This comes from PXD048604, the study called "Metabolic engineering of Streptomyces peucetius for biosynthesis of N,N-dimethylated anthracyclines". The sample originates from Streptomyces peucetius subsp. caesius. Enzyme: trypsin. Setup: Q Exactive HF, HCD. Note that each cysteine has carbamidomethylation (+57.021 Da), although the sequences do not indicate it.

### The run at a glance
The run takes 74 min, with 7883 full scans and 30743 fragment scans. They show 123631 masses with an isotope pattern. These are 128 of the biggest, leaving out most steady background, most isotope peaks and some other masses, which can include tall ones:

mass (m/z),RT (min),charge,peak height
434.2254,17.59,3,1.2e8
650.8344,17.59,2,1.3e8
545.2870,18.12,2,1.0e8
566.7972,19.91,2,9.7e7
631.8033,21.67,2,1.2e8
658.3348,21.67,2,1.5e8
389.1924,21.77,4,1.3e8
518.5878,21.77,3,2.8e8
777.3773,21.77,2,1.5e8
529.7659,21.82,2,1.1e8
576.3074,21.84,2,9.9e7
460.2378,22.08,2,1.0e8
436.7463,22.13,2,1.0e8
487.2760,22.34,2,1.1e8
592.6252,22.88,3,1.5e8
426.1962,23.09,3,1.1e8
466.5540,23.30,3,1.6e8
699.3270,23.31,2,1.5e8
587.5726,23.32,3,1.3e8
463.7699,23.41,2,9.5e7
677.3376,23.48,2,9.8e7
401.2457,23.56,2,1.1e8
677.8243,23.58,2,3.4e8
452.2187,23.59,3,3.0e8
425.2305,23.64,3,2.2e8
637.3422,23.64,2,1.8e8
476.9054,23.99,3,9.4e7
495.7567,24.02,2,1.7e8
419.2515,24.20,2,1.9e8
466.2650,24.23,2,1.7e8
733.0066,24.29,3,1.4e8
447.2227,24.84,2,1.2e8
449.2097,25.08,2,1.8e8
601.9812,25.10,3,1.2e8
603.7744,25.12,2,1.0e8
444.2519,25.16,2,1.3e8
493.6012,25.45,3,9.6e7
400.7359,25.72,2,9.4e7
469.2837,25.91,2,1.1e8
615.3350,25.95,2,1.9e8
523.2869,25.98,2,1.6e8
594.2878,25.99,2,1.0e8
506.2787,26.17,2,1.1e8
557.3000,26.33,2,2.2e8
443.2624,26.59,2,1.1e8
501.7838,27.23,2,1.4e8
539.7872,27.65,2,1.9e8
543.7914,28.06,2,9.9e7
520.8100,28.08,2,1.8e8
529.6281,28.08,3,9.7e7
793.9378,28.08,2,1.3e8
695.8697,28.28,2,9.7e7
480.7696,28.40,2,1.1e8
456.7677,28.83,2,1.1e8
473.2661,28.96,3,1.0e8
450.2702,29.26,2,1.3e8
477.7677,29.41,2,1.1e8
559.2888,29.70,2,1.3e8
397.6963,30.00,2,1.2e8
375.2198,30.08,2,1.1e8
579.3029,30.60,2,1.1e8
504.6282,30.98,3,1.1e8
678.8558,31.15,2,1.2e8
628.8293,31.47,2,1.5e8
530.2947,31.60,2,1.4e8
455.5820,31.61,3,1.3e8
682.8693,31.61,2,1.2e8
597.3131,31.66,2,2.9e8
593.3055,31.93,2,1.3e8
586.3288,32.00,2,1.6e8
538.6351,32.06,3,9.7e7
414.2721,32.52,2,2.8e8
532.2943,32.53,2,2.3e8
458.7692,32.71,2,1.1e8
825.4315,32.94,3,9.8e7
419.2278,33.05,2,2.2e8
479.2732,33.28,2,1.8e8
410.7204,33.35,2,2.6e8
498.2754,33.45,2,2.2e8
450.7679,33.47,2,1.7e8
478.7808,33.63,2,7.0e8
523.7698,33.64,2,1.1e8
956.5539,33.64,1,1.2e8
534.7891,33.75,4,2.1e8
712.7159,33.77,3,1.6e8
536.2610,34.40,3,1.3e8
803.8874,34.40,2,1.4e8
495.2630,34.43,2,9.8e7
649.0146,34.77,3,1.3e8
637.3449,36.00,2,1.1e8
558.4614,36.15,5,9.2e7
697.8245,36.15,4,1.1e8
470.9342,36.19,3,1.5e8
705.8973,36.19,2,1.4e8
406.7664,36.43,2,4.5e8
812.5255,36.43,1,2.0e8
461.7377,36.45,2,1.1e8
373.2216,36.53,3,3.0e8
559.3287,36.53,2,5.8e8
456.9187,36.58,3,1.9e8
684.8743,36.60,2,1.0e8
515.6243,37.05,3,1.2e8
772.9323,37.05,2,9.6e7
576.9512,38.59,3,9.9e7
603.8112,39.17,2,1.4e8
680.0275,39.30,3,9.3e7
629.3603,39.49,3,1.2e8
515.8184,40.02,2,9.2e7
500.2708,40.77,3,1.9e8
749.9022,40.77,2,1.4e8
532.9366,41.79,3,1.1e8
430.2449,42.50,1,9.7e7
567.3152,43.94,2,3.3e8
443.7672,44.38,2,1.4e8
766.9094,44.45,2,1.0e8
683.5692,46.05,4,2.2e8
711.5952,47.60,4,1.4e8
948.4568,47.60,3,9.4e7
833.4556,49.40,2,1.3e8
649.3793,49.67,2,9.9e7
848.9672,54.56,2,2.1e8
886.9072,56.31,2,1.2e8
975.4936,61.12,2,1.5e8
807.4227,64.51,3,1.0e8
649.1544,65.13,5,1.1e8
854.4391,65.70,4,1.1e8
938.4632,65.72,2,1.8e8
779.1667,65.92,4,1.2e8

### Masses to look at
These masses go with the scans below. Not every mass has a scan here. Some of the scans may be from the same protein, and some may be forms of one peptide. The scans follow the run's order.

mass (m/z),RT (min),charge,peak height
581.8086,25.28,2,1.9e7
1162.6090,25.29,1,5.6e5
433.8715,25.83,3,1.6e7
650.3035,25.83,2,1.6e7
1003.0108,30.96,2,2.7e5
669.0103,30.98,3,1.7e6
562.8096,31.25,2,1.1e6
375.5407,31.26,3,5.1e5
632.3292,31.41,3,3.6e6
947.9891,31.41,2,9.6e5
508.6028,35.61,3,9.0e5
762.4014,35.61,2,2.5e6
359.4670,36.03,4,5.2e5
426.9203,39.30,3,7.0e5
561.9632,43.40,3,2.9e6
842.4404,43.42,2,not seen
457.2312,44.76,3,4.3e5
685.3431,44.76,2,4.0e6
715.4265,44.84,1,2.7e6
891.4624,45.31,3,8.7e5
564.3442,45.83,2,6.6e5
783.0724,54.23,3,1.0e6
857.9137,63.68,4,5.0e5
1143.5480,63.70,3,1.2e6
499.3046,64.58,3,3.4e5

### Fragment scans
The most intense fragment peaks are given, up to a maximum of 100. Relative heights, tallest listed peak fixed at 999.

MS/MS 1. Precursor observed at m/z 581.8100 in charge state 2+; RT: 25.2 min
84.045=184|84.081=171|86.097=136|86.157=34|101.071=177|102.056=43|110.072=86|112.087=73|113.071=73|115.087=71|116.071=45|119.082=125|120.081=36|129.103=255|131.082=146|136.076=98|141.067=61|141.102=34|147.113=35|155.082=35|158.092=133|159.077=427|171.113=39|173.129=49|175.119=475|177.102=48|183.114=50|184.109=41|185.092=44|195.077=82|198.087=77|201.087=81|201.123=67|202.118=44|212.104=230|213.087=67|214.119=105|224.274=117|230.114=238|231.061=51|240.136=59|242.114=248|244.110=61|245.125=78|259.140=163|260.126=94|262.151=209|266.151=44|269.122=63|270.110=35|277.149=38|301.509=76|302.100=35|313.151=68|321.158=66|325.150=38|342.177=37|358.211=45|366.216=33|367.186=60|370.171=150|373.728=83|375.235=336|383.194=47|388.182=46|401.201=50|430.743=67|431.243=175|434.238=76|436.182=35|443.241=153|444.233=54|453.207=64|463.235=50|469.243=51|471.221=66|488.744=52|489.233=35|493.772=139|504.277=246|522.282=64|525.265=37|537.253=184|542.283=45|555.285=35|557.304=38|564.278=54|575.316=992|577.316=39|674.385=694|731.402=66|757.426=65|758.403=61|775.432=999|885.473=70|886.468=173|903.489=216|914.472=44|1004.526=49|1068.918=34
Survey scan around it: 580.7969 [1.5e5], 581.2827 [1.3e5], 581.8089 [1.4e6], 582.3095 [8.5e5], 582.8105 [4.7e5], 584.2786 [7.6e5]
Explained peaks: y1 +R = 175.119; y2 +S = 262.151; y3 +I = 375.235; y4 +E = 504.277; y5 +A = 575.316; y6 +V = 674.385; y7 +T = 775.432; y8 +Q = 903.489; b2 +TG = 159.077; b3 +T = 260.126; b4 +Q = 388.182; b5 +T = 489.233; y1-NH3 = 158.092; y2-NH3 = 245.125; y3-NH3 = 358.211; y5-H2O = 557.304; y7-H2O = 757.426; y7-NH3 = 758.403; y8-H2O = 885.473; y8-NH3 = 886.468; y8-H2O^2 = 443.241; y9-H2O^2 = 493.772; y10-H2O^2 = 522.282; b2-H2O = 141.067; b3-H2O = 242.114; b4-H2O = 370.171; b5-H2O = 471.221; a2 = 131.082; internal VA = 171.113; internal TV-CO = 173.129; internal TV-H2O = 183.114; internal AE = 201.087; internal TV = 201.123; internal TQ-CO = 202.118; internal TQ-H2O = 212.104; internal TQ = 230.114; internal TVAE = 401.201; E-H2O immonium = 84.045; L/I immonium = 86.097; Q immonium = 101.071; E immonium = 102.056; R-NH3 immonium = 112.087
Match: TGTQTVAEISR, near certain

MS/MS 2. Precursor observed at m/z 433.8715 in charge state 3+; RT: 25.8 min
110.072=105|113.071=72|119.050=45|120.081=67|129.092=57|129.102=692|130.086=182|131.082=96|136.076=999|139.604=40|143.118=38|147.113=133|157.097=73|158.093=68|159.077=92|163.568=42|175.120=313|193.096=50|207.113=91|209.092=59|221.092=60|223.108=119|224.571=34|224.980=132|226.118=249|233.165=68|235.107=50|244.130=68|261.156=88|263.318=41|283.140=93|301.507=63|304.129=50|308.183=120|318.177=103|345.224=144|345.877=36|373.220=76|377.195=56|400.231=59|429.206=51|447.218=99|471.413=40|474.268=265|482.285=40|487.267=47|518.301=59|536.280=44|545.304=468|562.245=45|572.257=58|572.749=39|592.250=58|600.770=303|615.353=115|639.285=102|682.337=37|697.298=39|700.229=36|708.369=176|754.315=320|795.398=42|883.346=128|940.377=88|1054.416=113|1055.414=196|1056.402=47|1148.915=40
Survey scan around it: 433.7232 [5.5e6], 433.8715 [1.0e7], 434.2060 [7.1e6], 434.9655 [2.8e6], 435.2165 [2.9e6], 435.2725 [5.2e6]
Explained peaks: y1 +K = 147.113; y2 +N = 261.156; y2^2 = 131.082; y3 +G = 318.177; y4 +E = 447.218; y5 +D = 562.245; y9^2 = 572.257; y10^2 +G = 600.770; b2 +VG = 157.097; y1-NH3 = 130.086; y2-NH3 = 244.130; y4-H2O = 429.206; y10-NH3^2 = 592.250; a2 = 129.102; internal GYR = 377.195; F immonium = 120.081; Y immonium = 136.076
Match: VGYRFDDEGNK, near certain
Likely co-fragmented peptide: ASYAELGR, charge 2, m/z 433.72; its peaks: b2 = 159.077; y1 = 175.120; y3 = 345.224; y4 = 474.268; y5 = 545.304; y6 = 708.369; y7 = 795.398

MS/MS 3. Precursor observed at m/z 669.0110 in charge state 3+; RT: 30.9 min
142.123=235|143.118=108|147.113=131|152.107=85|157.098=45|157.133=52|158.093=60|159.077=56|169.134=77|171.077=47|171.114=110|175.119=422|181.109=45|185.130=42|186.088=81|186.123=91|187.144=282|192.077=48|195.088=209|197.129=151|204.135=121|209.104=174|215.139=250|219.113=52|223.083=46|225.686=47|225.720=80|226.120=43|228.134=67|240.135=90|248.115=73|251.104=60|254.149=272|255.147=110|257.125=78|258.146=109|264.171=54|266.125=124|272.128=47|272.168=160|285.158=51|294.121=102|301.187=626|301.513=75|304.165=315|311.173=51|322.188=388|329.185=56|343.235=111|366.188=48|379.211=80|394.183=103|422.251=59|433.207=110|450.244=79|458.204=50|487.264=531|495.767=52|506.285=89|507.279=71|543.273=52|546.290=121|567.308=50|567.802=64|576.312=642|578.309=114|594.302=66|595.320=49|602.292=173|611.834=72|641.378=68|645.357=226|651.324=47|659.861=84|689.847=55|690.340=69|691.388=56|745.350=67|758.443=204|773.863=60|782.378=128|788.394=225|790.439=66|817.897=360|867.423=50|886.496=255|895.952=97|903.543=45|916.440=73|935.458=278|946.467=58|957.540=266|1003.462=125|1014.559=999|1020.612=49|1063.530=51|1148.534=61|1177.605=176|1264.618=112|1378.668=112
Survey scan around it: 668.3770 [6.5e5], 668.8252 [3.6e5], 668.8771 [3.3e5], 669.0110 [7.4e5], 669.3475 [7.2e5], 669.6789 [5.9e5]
Explained peaks: y1 +R = 175.119; y2 +P = 272.168; y5 +GGT = 487.264; y6 +D = 602.292; y8 +SV = 788.394; y9 +F = 935.458; y12 +GGK = 1177.605; y13 +S = 1264.618; y14 +N = 1378.668; y14^2 = 689.847; y16^2 +GQ = 782.378; y17^2 +A = 817.897; y19^2 +GV = 895.952; y20^2 +T = 946.467; b2 +LT = 215.139; b19^2 = 867.423; y1-NH3 = 158.093; y2-NH3 = 255.147; y15-NH3^2 = 745.350; y16-NH3^2 = 773.863; b2-H2O = 197.129; b3-H2O = 254.149; a2 = 187.144; internal GVA = 228.134; internal TGV-H2O = 240.135; internal AGQ = 257.125; internal TGV = 258.146; internal GVAG = 285.158; internal TGVA = 329.185
Match: LTGVAGQNSGGKFSVDGGTPR, near certain
Protein: non-specific serine/threonine protein kinase (OGH68_21790, A0ABY6I9Z1)

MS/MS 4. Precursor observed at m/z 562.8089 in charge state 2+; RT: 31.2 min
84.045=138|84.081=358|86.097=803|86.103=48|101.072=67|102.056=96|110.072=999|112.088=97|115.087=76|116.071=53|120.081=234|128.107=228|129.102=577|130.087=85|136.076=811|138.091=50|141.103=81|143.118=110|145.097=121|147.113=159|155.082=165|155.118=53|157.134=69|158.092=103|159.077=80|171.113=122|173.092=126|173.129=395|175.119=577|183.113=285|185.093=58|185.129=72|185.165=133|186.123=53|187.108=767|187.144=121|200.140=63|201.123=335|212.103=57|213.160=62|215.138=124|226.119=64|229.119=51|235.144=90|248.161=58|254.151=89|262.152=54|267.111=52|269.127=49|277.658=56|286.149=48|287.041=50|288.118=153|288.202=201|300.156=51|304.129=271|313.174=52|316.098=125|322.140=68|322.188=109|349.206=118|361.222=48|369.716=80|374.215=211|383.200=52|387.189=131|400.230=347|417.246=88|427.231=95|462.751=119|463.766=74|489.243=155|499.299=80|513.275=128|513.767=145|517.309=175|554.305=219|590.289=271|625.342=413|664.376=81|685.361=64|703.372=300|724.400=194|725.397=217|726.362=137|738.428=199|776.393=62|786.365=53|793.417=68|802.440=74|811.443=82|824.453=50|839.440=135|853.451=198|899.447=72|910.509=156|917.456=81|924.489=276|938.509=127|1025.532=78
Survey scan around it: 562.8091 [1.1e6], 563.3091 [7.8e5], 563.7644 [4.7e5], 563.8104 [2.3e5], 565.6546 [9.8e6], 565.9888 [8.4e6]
Explained peaks: y1 +R = 175.119; y2 +L = 288.202; y3 +E = 417.246; y4 +H = 554.305; y5 +A = 625.342; y5^2 = 313.174; y6 +I = 738.428; y6^2 = 369.716; y7 +D = 853.451; y7^2 = 427.231; y8 +A = 924.489; y8^2 = 462.751; y9 +T = 1025.532; y9^2 = 513.275; b2 +VT = 201.123; b4 +AD = 387.189; y1-NH3 = 158.092; b2-H2O = 183.113; b3-H2O = 254.151; a2 = 173.129; internal TAD = 288.118; internal ADI = 300.156; internal IAH = 322.188; E-H2O immonium = 84.045; L/I immonium = 86.097; E immonium = 102.056; H immonium = 110.072; R-NH3 immonium = 112.088
Match: VTADIAHELR, near certain
Protein: histidine kinase (OGH68_20600, A0ABY6I9U9)

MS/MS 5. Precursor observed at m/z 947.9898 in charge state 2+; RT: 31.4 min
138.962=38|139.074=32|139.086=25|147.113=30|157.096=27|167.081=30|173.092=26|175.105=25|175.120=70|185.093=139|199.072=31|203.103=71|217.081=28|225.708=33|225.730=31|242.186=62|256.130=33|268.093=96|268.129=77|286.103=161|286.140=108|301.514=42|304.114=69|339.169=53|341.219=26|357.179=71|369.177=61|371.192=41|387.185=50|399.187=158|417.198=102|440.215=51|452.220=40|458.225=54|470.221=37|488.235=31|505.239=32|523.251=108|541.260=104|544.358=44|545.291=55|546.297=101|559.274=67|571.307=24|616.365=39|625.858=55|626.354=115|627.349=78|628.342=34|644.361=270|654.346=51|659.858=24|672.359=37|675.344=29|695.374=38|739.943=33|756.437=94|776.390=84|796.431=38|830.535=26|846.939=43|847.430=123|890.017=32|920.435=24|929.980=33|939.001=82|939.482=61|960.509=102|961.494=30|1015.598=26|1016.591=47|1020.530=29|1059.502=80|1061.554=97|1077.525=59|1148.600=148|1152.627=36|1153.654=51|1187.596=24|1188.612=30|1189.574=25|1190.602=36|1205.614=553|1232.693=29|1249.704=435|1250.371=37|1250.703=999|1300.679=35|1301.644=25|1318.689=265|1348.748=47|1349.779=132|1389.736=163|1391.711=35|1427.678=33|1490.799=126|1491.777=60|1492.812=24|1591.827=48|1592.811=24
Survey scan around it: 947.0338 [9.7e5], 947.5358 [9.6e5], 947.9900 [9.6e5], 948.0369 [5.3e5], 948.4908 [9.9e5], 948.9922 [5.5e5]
Explained peaks: y1 +K = 147.113; y4 +RQD = 546.297; y5 +E = 675.344; y6 +T = 776.390; y7 +A = 847.430; y8 +L = 960.509; y9 +T = 1061.554; y10 +S = 1148.600; y11 +G = 1205.614; y12 +L = 1318.689; y12^2 = 659.858; y13 +A = 1389.736; y13^2 = 695.374; y14 +T = 1490.799; y15 +T = 1591.827; y15^2 = 796.431; y16^2 +T = 846.939; b2 +TT = 203.103; y11-H2O = 1187.596; y12-H2O = 1300.679; y12-NH3 = 1301.644; b2-H2O = 185.093; b3-H2O = 286.140; b4-H2O = 387.185; b5-H2O = 488.235; b6-H2O = 559.274; b7-H2O = 672.359; a2 = 175.105; precursor-H2O^2 = 939.001; precursor-NH3^2 = 939.482
Match: TTTTTALGSTLATERQDK, near certain
Protein: SCO5717 family growth-regulating ATPase (OGH68_27025, A0ABY6ICM0)
Likely co-fragmented peptide: DTSLKVPHGETGKVIGVR, charge 2, m/z 947.03; its peaks: y1 = 175.120; b2 = 217.081; b3 = 304.114; b4 = 417.198; b5 = 545.291; b6 = 644.361; y10 = 1015.598; y12 = 1249.704

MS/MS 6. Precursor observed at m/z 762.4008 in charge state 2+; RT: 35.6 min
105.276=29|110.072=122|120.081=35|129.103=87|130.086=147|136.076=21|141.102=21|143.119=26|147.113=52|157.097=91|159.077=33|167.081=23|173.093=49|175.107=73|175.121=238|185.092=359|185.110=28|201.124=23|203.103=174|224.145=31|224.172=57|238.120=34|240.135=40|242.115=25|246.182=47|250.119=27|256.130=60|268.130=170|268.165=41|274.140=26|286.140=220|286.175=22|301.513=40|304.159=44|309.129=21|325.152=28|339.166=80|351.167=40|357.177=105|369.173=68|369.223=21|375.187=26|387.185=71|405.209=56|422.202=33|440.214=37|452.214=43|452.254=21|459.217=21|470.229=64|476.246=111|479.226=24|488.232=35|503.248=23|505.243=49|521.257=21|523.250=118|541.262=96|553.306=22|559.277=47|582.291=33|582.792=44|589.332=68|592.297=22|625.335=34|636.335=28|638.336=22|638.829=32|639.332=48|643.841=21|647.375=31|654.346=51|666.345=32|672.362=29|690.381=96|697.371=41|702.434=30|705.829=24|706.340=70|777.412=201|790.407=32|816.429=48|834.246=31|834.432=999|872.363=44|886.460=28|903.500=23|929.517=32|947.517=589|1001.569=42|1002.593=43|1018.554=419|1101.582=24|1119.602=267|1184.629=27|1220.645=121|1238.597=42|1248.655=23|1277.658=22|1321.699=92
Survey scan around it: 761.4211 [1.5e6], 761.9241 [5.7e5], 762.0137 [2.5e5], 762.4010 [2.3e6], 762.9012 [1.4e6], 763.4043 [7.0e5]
Relative to scan 5, the neutral mass is about 371.18 Da lighter. Shared peaks include scan 5's b2. Shifted by that mass: that scan's y4 to 175.121 (y1 here), y5 to 304.159 (y2 here), y6 to 405.209 (y3 here), y7 to 476.246 (y4 here), y8 to 589.332 (y5 here).
Explained peaks: y1 +R = 175.121; y2 +E = 304.159; y3 +T = 405.209; y4 +A = 476.246; y5 +L = 589.332; y7 +ST = 777.412; y9 +LG = 947.517; y10 +A = 1018.554; y13 +TTT = 1321.699; b2 +TT = 203.103; b9 = 834.432; b12 +TLA = 1119.602; b13 +T = 1220.645; y4-NH3 = 459.217; y8-H2O = 816.429; y9-H2O = 929.517; b2-H2O = 185.092; b3-H2O = 286.140; b4-H2O = 387.185; b5-H2O = 488.232; b6-H2O = 559.277; b7-H2O = 672.362; b12-H2O = 1101.582; a2 = 175.107; internal TA = 173.093; internal TTA-H2O = 256.130; internal TAL-H2O = 268.165; internal TTA = 274.140; internal TAL = 286.175; internal TTTA = 375.187
Match: TTTTTALGSTLATER, near certain
Protein: SCO5717 family growth-regulating ATPase (OGH68_27025, A0ABY6ICM0)

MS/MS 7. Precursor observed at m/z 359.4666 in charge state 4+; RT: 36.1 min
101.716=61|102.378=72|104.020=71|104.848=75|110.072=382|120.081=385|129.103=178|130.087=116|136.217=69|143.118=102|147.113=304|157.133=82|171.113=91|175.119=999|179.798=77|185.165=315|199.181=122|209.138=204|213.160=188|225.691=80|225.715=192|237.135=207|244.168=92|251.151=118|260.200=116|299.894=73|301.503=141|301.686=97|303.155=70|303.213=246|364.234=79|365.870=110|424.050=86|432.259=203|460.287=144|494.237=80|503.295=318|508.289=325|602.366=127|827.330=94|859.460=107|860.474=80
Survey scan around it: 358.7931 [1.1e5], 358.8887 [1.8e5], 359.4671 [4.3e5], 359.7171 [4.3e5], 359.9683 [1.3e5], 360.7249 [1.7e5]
Explained peaks: y1 +R = 175.119; y2 +K = 303.213; y3 +E = 432.259; y4 +A = 503.295; y5 +V = 602.366; y5^2 = 301.686; y8 +AAD = 859.460; y10^3 +HV = 365.870; a2 = 199.181; internal LLH = 364.234; H immonium = 110.072
Match: LLLHVAADVAEKR, toss-up or LLIHVAADVAEKR, toss-up
Protein: Urease subunit gamma (ureA, A0ABY6I4N3)

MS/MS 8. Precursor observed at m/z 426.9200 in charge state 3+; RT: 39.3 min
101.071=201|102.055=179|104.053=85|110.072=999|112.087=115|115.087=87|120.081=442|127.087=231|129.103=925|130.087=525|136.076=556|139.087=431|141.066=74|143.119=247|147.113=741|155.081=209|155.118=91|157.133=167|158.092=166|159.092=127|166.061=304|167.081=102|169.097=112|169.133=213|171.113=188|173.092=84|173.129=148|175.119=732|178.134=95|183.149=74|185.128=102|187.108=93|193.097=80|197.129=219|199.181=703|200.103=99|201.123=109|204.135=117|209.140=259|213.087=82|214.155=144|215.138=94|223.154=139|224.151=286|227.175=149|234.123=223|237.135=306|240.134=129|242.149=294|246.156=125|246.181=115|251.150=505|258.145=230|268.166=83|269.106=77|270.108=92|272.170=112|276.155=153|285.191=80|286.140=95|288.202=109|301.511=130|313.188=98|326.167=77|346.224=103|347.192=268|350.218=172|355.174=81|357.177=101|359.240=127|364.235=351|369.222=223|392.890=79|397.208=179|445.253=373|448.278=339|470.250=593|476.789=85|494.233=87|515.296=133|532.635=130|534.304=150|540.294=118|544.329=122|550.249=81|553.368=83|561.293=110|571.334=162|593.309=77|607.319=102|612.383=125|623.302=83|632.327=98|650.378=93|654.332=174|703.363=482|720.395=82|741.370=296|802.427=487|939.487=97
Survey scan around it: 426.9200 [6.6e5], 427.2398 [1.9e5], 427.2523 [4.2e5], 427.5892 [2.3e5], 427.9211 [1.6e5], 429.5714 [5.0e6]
Explained peaks: y1 +K = 147.113; y2 +E = 276.155; y3 +A = 347.192; y5 +DV = 561.293; y6 +A = 632.327; y7 +A = 703.363; y8 +V = 802.427; y9 +H = 939.487; y9^2 = 470.250; b2 +LL = 227.175; y1-H2O = 129.103; y1-NH3 = 130.087; y2-H2O = 258.145; a2 = 199.181; internal VAA = 242.149; internal ADV = 286.140; internal LHV = 350.218; internal VAAD = 357.177; internal LLH = 364.235; E immonium = 102.055; H immonium = 110.072
Match: LLLHVAADVAEK, toss-up or LLIHVAADVAEK, toss-up
Protein: Urease subunit gamma (ureA, A0ABY6I4N3)

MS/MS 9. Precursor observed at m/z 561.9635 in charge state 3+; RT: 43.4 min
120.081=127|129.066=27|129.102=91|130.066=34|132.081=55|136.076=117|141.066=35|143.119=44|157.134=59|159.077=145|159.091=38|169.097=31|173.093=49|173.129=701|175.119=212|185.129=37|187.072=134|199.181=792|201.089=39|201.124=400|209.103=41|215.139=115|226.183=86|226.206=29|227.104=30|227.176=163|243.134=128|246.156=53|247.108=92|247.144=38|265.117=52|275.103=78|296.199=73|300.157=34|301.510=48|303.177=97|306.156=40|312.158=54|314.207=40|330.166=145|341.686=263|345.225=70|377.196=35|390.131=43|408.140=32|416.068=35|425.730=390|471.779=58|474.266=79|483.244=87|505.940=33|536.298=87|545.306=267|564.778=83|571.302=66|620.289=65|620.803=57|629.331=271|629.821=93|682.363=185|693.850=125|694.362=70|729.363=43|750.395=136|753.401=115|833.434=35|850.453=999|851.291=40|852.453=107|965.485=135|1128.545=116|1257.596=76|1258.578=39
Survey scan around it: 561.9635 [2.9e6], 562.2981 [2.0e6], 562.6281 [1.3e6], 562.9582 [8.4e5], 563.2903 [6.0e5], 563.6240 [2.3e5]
Explained peaks: y1 +R = 175.119; y2 +A = 246.156; y3 +V = 345.225; y4 +E = 474.266; y5 +A = 545.306; y6 +H = 682.363; y6^2 = 341.686; y7 +A = 753.401; y8 +P = 850.453; y8^2 = 425.730; y9 +D = 965.485; y9^2 = 483.244; y10 +Y = 1128.545; y10^2 = 564.778; y11 +E = 1257.596; y13^2 +SL = 729.363; b2 +LI = 227.176; b3 +S = 314.207; y8-NH3 = 833.434; y11-H2O^2 = 620.289; b3-H2O = 296.199; a2 = 199.181; internal PA = 169.097; internal AE-CO = 173.093; internal IS-CO = 173.129; internal AE = 201.089; internal IS = 201.124; internal AH = 209.103; internal LE-CO = 215.139; internal LE = 243.134; internal AEV = 300.157; internal PAH = 306.156; internal SLE-H2O = 312.158; internal SLE = 330.166; internal PAHA = 377.196; internal EYD-H2O = 390.131; internal EYD = 408.140; Y immonium = 136.076
Match: LISLEYDPAHAEVAR, near certain

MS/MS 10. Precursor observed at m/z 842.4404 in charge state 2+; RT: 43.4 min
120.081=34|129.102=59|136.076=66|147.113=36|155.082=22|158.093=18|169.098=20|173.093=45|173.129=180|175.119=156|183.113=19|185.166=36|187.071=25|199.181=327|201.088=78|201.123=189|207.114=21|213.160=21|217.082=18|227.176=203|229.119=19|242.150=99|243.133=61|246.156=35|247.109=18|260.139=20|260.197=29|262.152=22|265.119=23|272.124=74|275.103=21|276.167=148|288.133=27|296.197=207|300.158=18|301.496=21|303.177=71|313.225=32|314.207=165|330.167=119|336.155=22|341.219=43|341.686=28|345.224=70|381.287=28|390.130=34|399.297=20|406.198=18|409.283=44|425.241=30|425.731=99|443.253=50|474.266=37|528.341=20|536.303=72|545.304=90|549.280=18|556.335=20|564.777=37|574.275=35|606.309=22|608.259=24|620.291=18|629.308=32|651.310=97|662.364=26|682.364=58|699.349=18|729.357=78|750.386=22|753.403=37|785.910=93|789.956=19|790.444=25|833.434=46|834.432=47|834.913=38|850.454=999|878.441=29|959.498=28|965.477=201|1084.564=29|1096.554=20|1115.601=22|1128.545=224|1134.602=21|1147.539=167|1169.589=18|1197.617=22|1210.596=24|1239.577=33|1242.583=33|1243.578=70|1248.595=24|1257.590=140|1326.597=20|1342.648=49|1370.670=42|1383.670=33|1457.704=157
Same neutral mass as scan 9, in a different charge state and at about the same time. Recurring here: that scan's y7, y8, y8^2, y9, y10, y10^2, y11 and y13^2.
Explained peaks: y1 +R = 175.119; y2 +A = 246.156; y3 +V = 345.224; y4 +E = 474.266; y5 +A = 545.304; y6 +H = 682.364; y7 +A = 753.403; y8 +P = 850.454; y8^2 = 425.731; y9 +D = 965.477; y10 +Y = 1128.545; y10^2 = 564.777; y11 +E = 1257.590; y12 +L = 1370.670; y13 +S = 1457.704; y13^2 = 729.357; b2 +LI = 227.176; b3 +S = 314.207; b5 +LE = 556.335; b7 +YD = 834.432; b11 = 1210.596; y1-NH3 = 158.093; y11-H2O = 1239.577; y11-H2O^2 = 620.291; b3-H2O = 296.197; b4-H2O = 409.283; a2 = 199.181; a5 = 528.341; precursor-H2O^2 = 833.434; internal PA = 169.098; internal IS-CO = 173.129; internal IS-H2O = 183.113; internal IS = 201.123; internal EV = 229.119; internal LE = 243.133; internal AEV = 300.158; internal SLE = 330.167; internal LEY = 406.198; internal ISLE = 443.253; Y immonium = 136.076
Match: LISLEYDPAHAEVAR, near certain
Likely co-fragmented peptide: AEAYTPGDTDLSWTR, charge 2, m/z 841.89; its peaks: b2 = 201.088; b3 = 272.124; y2 = 276.167; y4 = 549.280; y5 = 662.364; y7 = 878.441; y10 = 1147.539; y11 = 1248.595

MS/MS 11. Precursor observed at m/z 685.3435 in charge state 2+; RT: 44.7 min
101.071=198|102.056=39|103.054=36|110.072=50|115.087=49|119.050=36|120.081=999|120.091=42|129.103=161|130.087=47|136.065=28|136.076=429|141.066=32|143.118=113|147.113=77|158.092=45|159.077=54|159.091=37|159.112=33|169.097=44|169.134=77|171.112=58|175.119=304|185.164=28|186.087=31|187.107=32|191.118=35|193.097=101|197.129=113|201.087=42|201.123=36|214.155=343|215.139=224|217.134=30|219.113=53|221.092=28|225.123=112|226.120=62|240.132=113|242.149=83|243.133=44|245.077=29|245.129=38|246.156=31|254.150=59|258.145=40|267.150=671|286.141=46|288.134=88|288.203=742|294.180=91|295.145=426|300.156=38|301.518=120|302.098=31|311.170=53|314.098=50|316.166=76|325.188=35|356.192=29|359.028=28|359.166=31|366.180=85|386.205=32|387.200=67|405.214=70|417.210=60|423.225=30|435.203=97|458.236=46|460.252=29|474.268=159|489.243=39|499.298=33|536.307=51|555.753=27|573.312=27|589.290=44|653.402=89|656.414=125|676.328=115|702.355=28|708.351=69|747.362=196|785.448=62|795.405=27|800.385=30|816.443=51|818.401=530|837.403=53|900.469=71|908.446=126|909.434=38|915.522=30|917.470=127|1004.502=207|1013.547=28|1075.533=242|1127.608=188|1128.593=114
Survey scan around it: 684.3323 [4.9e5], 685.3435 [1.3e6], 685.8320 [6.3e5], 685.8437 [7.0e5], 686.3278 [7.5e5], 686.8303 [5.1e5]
Explained peaks: y1 +R = 175.119; y2 +L = 288.203; y4 +AD = 474.268; y5 +D = 589.290; y6 +S = 676.328; y7 +A = 747.362; y8 +A = 818.401; y9 +V = 917.470; y10 +S = 1004.502; y11 +A = 1075.533; b2 +FF = 295.145; b3 +A = 366.180; y1-NH3 = 158.092; y3-NH3 = 386.205; y8-H2O = 800.385; b4-H2O = 435.203; a2 = 267.150; internal AS-H2O = 141.066; internal VA-CO = 143.118; internal AS = 159.077; internal SV-CO = 159.112; internal SV-H2O = 169.097; internal VA = 171.112; internal SV = 187.107; internal FA-CO = 191.118; internal FA = 219.113; internal VAA = 242.149; internal ASV = 258.145; internal DAD = 302.098; internal FASV = 405.214; F immonium = 120.081
Match: FFASVAASDADLR, near certain
Likely co-fragmented peptide: ELGYAEGDIEFK, charge 2, m/z 685.83; its peaks: y1 = 147.113; b2 = 243.133; y2 = 294.180; b3 = 300.156; y3 = 423.225; y4 = 536.307; y7 = 837.403

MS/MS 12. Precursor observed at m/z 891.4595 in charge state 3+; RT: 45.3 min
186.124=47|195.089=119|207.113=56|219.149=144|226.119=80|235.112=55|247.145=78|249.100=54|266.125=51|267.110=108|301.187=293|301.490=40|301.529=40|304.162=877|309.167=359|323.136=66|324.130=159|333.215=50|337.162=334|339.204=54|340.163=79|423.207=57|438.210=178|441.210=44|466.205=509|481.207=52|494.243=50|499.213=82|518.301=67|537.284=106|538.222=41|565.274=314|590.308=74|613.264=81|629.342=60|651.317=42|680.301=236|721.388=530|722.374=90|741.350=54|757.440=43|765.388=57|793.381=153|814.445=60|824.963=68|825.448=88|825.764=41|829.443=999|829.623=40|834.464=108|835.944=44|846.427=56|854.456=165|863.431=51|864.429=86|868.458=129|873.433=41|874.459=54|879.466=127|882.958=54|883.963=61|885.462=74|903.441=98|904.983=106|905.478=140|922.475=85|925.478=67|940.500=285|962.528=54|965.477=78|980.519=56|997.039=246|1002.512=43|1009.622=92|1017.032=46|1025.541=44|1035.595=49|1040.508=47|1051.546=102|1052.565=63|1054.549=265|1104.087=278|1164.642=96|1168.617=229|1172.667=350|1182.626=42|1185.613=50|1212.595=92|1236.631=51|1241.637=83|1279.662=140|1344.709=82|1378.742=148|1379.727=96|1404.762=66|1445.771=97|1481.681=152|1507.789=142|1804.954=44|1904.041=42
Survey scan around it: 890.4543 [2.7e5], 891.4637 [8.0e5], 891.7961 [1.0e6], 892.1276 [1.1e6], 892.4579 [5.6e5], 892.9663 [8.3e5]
Explained peaks: y2 +ER = 304.162; y7 = 829.443; y11 = 1241.637; y16^2 = 854.456; y17^2 +T = 904.983; y18^2 +A = 940.500; y19^2 +I = 997.039; y20^2 +D = 1054.549; y21^2 +V = 1104.087; y22^2 +E = 1168.617; b4 = 337.162; b5 +E = 466.205; b6 +V = 565.274; b7 +D = 680.301; b8 +I = 793.381; b9 +A = 864.429; b10 +T = 965.477; b19^2 = 922.475; y12-H2O = 1379.727; a4 = 309.167; a5 = 438.210; a8 = 765.388; precursor-H2O^3 = 885.462; internal GH = 195.089; internal HE-H2O = 249.100; internal AGH = 266.125; internal HE = 267.110; internal GHE = 324.130; internal HEVD = 481.207; y17^2 iso1 = 905.478
Match: AAGHEVDIATPGGVRPTVDPISLDER, very likely
Protein: Type 1 glutamine amidotransferase domain-containing protein (OGH68_01865, A0ABY6I049)

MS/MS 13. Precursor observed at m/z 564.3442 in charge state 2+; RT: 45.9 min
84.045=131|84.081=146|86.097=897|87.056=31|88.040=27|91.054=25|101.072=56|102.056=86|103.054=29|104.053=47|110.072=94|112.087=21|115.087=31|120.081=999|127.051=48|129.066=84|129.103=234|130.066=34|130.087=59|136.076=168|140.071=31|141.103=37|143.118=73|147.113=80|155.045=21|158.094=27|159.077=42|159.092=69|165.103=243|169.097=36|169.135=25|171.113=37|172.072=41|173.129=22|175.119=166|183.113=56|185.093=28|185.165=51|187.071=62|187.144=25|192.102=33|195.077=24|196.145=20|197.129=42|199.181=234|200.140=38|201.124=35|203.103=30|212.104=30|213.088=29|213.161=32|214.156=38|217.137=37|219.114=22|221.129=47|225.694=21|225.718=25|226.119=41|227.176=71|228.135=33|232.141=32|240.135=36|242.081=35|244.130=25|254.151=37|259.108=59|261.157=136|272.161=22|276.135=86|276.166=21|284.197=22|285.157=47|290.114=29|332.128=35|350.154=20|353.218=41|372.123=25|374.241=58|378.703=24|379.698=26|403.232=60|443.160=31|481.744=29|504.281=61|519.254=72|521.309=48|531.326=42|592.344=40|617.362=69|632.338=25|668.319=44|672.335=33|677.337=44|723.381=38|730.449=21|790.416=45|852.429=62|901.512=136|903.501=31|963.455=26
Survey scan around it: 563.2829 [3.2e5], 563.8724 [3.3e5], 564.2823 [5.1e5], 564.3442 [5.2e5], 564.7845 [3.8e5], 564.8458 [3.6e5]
Explained peaks: y1 +K = 147.113; y4 +NAA = 403.232; y5 +T = 504.281; y6 +L = 617.362; y7 +L = 730.449; y9 +GN = 901.512; b2 +IL = 227.176; b3 +G = 284.197; y1-H2O = 129.103; y1-NH3 = 130.087; y2-H2O = 200.140; y2-NH3 = 201.124; y3-NH3 = 272.161; y5-NH3^2 = 244.130; a2 = 199.181; internal LGN = 285.157; K-NH3 immonium = 84.081; L/I immonium = 86.097; N immonium = 87.056
Match: ILGNLLTNAAK, near certain
Protein: histidine kinase (OGH68_20600, A0ABY6I9U9)

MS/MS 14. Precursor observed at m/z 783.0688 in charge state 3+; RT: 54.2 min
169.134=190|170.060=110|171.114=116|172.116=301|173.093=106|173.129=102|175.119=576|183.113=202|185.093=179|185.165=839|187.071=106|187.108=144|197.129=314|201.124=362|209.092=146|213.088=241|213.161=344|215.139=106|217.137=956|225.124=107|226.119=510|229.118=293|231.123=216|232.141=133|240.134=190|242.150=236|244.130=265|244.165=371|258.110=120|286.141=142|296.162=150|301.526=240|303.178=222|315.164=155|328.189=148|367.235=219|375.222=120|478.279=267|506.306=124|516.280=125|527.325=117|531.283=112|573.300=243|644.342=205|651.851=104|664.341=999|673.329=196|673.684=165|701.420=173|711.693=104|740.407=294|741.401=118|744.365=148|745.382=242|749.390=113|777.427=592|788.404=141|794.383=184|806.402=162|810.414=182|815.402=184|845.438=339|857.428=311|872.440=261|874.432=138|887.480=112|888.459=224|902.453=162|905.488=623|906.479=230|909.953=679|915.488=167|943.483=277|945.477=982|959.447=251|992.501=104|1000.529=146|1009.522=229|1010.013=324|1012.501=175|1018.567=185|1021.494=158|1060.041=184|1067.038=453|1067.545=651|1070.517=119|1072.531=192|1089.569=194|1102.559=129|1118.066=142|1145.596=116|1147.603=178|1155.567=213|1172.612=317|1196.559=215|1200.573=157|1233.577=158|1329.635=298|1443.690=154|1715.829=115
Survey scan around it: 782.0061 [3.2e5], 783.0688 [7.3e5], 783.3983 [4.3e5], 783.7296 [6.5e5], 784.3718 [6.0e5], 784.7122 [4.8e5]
Explained peaks: y1 +R = 175.119; y2 +G = 232.141; y4 +FV = 478.279; y6 +GE = 664.341; y7 +L = 777.427; y8 +Q = 905.488; y9 +I = 1018.567; y10 +E = 1147.603; y19^2 = 1060.041; b2 +LD = 229.118; b9 = 959.447; b10 +L = 1072.531; b11 +Q = 1200.573; b12 +E = 1329.635; y8-H2O = 887.480; y8-NH3 = 888.459; a2 = 201.124
Match: LDSASERAELQEIQLGEFVGR, near certain
Protein: histidine kinase (OGH68_20600, A0ABY6I9U9)

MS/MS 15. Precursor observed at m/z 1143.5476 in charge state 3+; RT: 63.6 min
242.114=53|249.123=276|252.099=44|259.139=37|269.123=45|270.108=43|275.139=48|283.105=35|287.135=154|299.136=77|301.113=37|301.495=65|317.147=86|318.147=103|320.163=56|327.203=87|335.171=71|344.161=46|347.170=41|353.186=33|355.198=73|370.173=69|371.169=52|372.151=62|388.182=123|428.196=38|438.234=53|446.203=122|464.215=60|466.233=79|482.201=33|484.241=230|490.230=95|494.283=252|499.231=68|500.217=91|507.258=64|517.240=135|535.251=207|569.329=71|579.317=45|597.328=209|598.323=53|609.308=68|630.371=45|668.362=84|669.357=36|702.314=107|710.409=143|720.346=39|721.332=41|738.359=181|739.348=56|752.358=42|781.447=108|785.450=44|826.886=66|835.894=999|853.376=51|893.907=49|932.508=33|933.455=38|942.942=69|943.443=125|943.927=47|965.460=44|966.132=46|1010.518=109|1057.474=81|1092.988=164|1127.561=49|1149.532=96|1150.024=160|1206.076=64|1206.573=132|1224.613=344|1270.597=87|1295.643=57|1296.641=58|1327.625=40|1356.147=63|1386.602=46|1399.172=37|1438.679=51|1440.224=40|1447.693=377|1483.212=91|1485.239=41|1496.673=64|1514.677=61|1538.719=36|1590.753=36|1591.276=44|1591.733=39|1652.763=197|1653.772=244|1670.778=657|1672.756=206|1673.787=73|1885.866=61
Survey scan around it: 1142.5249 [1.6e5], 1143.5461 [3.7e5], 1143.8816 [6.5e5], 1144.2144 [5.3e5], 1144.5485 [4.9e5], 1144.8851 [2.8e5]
Explained peaks: y3 +YRR = 494.283; y4 +D = 609.308; y5 +E = 738.359; y6 +D = 853.376; y11^2 = 702.314; y14 +PAV = 1670.778; y14^2 = 835.894; y16^2 +VD = 942.942; y18^2 +ND = 1057.474; y19^2 +A = 1092.988; y20^2 +I = 1149.532; y21^2 +I = 1206.076; y22^2 +E = 1270.597; y25^2 +SGL = 1399.172; y26^2 +P = 1447.693; y27^2 +A = 1483.212; y29^2 +SQ = 1590.753; b2 +FT = 249.123; b4 +SQ = 464.215; b5 +A = 535.251; y5-H2O = 720.346; y5-NH3 = 721.332; y11-NH3 = 1386.602; y14-H2O = 1652.763; y14-H2O^2 = 826.886; y26-H2O^2 = 1438.679; y28-NH3^2 = 1538.719; b3-H2O = 318.147; b4-H2O = 446.203; b5-H2O = 517.240; a5 = 507.258; internal PSG = 242.114; internal SQA-H2O = 269.123; internal SQA = 287.135; internal TSQ-H2O = 299.136; internal AND = 301.113; internal TSQ = 317.147; internal PSGL = 355.198; internal TSQA = 388.182; internal PSGLE = 484.241; internal PSGLEI = 597.328; y16^2 iso1 = 943.443; y20^2 iso1 = 1150.024; y21^2 iso1 = 1206.573; y14-H2O iso1 = 1653.772
Match: FTSQAPSGLEIIANDVDPAVSTTFNDEDYRR, near certain
Protein: SCO5717 family growth-regulating ATPase (OGH68_27025, A0ABY6ICM0)

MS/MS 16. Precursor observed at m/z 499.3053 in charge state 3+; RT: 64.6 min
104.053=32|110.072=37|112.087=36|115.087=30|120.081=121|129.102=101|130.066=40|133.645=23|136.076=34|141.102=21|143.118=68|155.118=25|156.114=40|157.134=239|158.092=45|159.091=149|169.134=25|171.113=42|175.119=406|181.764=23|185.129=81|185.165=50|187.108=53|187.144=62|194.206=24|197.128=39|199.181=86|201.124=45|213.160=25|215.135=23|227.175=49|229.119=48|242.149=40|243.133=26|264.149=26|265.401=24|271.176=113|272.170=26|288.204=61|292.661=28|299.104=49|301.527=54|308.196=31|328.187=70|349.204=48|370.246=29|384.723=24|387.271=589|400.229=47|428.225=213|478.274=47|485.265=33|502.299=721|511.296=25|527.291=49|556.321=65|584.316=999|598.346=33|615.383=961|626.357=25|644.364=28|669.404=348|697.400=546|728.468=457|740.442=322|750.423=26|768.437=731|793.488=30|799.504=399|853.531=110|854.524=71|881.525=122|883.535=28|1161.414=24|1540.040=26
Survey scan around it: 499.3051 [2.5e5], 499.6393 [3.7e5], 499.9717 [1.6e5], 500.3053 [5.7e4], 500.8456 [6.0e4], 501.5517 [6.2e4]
Explained peaks: y1 +R = 175.119; y2 +L = 288.204; y3 +V = 387.271; y4 +D = 502.299; y5 +L = 615.383; y5^2 = 308.196; y6 +I = 728.468; y7 +A = 799.504; b4 = 428.225; b5 +V = 527.291; b5^2 = 264.149; b6 +G = 584.316; b6^2 = 292.661; b7 +L = 697.400; b7^2 = 349.204; b8 +A = 768.437; b8^2 = 384.723; b9 +I = 881.525; y1-NH3 = 158.092; y2-NH3 = 271.176; y3-NH3 = 370.246; b8-H2O = 750.423; a4 = 400.229; a6 = 556.321; a7 = 669.404; a8 = 740.442; a9 = 853.531; internal GL-CO = 143.118; internal LA-CO = 157.134; internal GL = 171.113; internal LA = 185.129; internal VL-CO = 185.165; internal IL-CO = 199.181; internal EV-CO = 201.124; internal VL = 213.160; internal IL = 227.175; internal EV = 229.119; internal GLA = 242.149; internal LDV = 328.187; R-NH3 immonium = 112.087
Match: RAAEVGLAILDVLR, near certain
Protein: non-specific serine/threonine protein kinase (OGH68_21790, A0ABY6I9Z1)

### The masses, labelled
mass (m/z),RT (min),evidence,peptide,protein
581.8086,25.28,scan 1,TGTQTVAEISR,-
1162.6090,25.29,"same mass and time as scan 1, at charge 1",TGTQTVAEISR,-
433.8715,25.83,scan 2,VGYRFDDEGNK,-
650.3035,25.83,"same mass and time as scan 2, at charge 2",VGYRFDDEGNK,-
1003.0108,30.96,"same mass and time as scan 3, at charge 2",LTGVAGQNSGGKFSVDGGTPR,non-specific serine/threonine protein kinase (A0ABY6I9Z1)
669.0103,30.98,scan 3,LTGVAGQNSGGKFSVDGGTPR,non-specific serine/threonine protein kinase (A0ABY6I9Z1)
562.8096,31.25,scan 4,VTADIAHELR,histidine kinase (A0ABY6I9U9)
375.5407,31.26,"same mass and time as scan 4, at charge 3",VTADIAHELR,histidine kinase (A0ABY6I9U9)
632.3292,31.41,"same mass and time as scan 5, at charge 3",TTTTTALGSTLATERQDK,SCO5717 family growth-regulating ATPase (A0ABY6ICM0)
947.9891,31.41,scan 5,TTTTTALGSTLATERQDK,SCO5717 family growth-regulating ATPase (A0ABY6ICM0)
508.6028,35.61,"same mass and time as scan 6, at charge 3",TTTTTALGSTLATER,SCO5717 family growth-regulating ATPase (A0ABY6ICM0)
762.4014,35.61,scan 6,TTTTTALGSTLATER,SCO5717 family growth-regulating ATPase (A0ABY6ICM0)
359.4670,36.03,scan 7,LLLHVAADVAEKR (I or L uncertain),ureA
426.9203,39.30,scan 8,LLLHVAADVAEK (I or L uncertain),ureA
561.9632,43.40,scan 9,LISLEYDPAHAEVAR,-
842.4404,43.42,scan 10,LISLEYDPAHAEVAR,-
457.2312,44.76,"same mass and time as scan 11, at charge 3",FFASVAASDADLR,-
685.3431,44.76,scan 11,FFASVAASDADLR,-
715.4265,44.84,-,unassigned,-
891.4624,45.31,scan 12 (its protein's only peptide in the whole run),AAGHEVDIATPGGVRPTVDPISLDER,Type 1 glutamine amidotransferase domain-containing protein (A0ABY6I049) (rests on one peptide)
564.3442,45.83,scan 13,ILGNLLTNAAK,histidine kinase (A0ABY6I9U9)
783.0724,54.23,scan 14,LDSASERAELQEIQLGEFVGR,histidine kinase (A0ABY6I9U9)
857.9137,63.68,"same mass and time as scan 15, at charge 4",FTSQAPSGLEIIANDVDPAVSTTFNDEDYRR,SCO5717 family growth-regulating ATPase (A0ABY6ICM0)
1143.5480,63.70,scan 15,FTSQAPSGLEIIANDVDPAVSTTFNDEDYRR,SCO5717 family growth-regulating ATPase (A0ABY6ICM0)
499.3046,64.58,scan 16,RAAEVGLAILDVLR,non-specific serine/threonine protein kinase (A0ABY6I9Z1)

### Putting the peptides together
- Scans 3 and 16: 2 peptides of non-specific serine/threonine protein kinase (OGH68_21790, A0ABY6I9Z1). These scans cover residues 321-334 and 692-712 of its 819 residues.
- Scans 4, 13 and 14: 3 peptides of histidine kinase (OGH68_20600, A0ABY6I9U9). These scans cover residues 220-229, 271-291 and 320-330 of its 453 residues.
- Scans 5, 6 and 15: 3 peptides of SCO5717 family growth-regulating ATPase (OGH68_27025, A0ABY6ICM0). These scans cover residues 658-675 and 719-749 of its 1035 residues.
- Scans 7 and 8: 2 peptides of Urease subunit gamma (ureA, A0ABY6I4N3). These scans cover residues 11-23 of its 100 residues.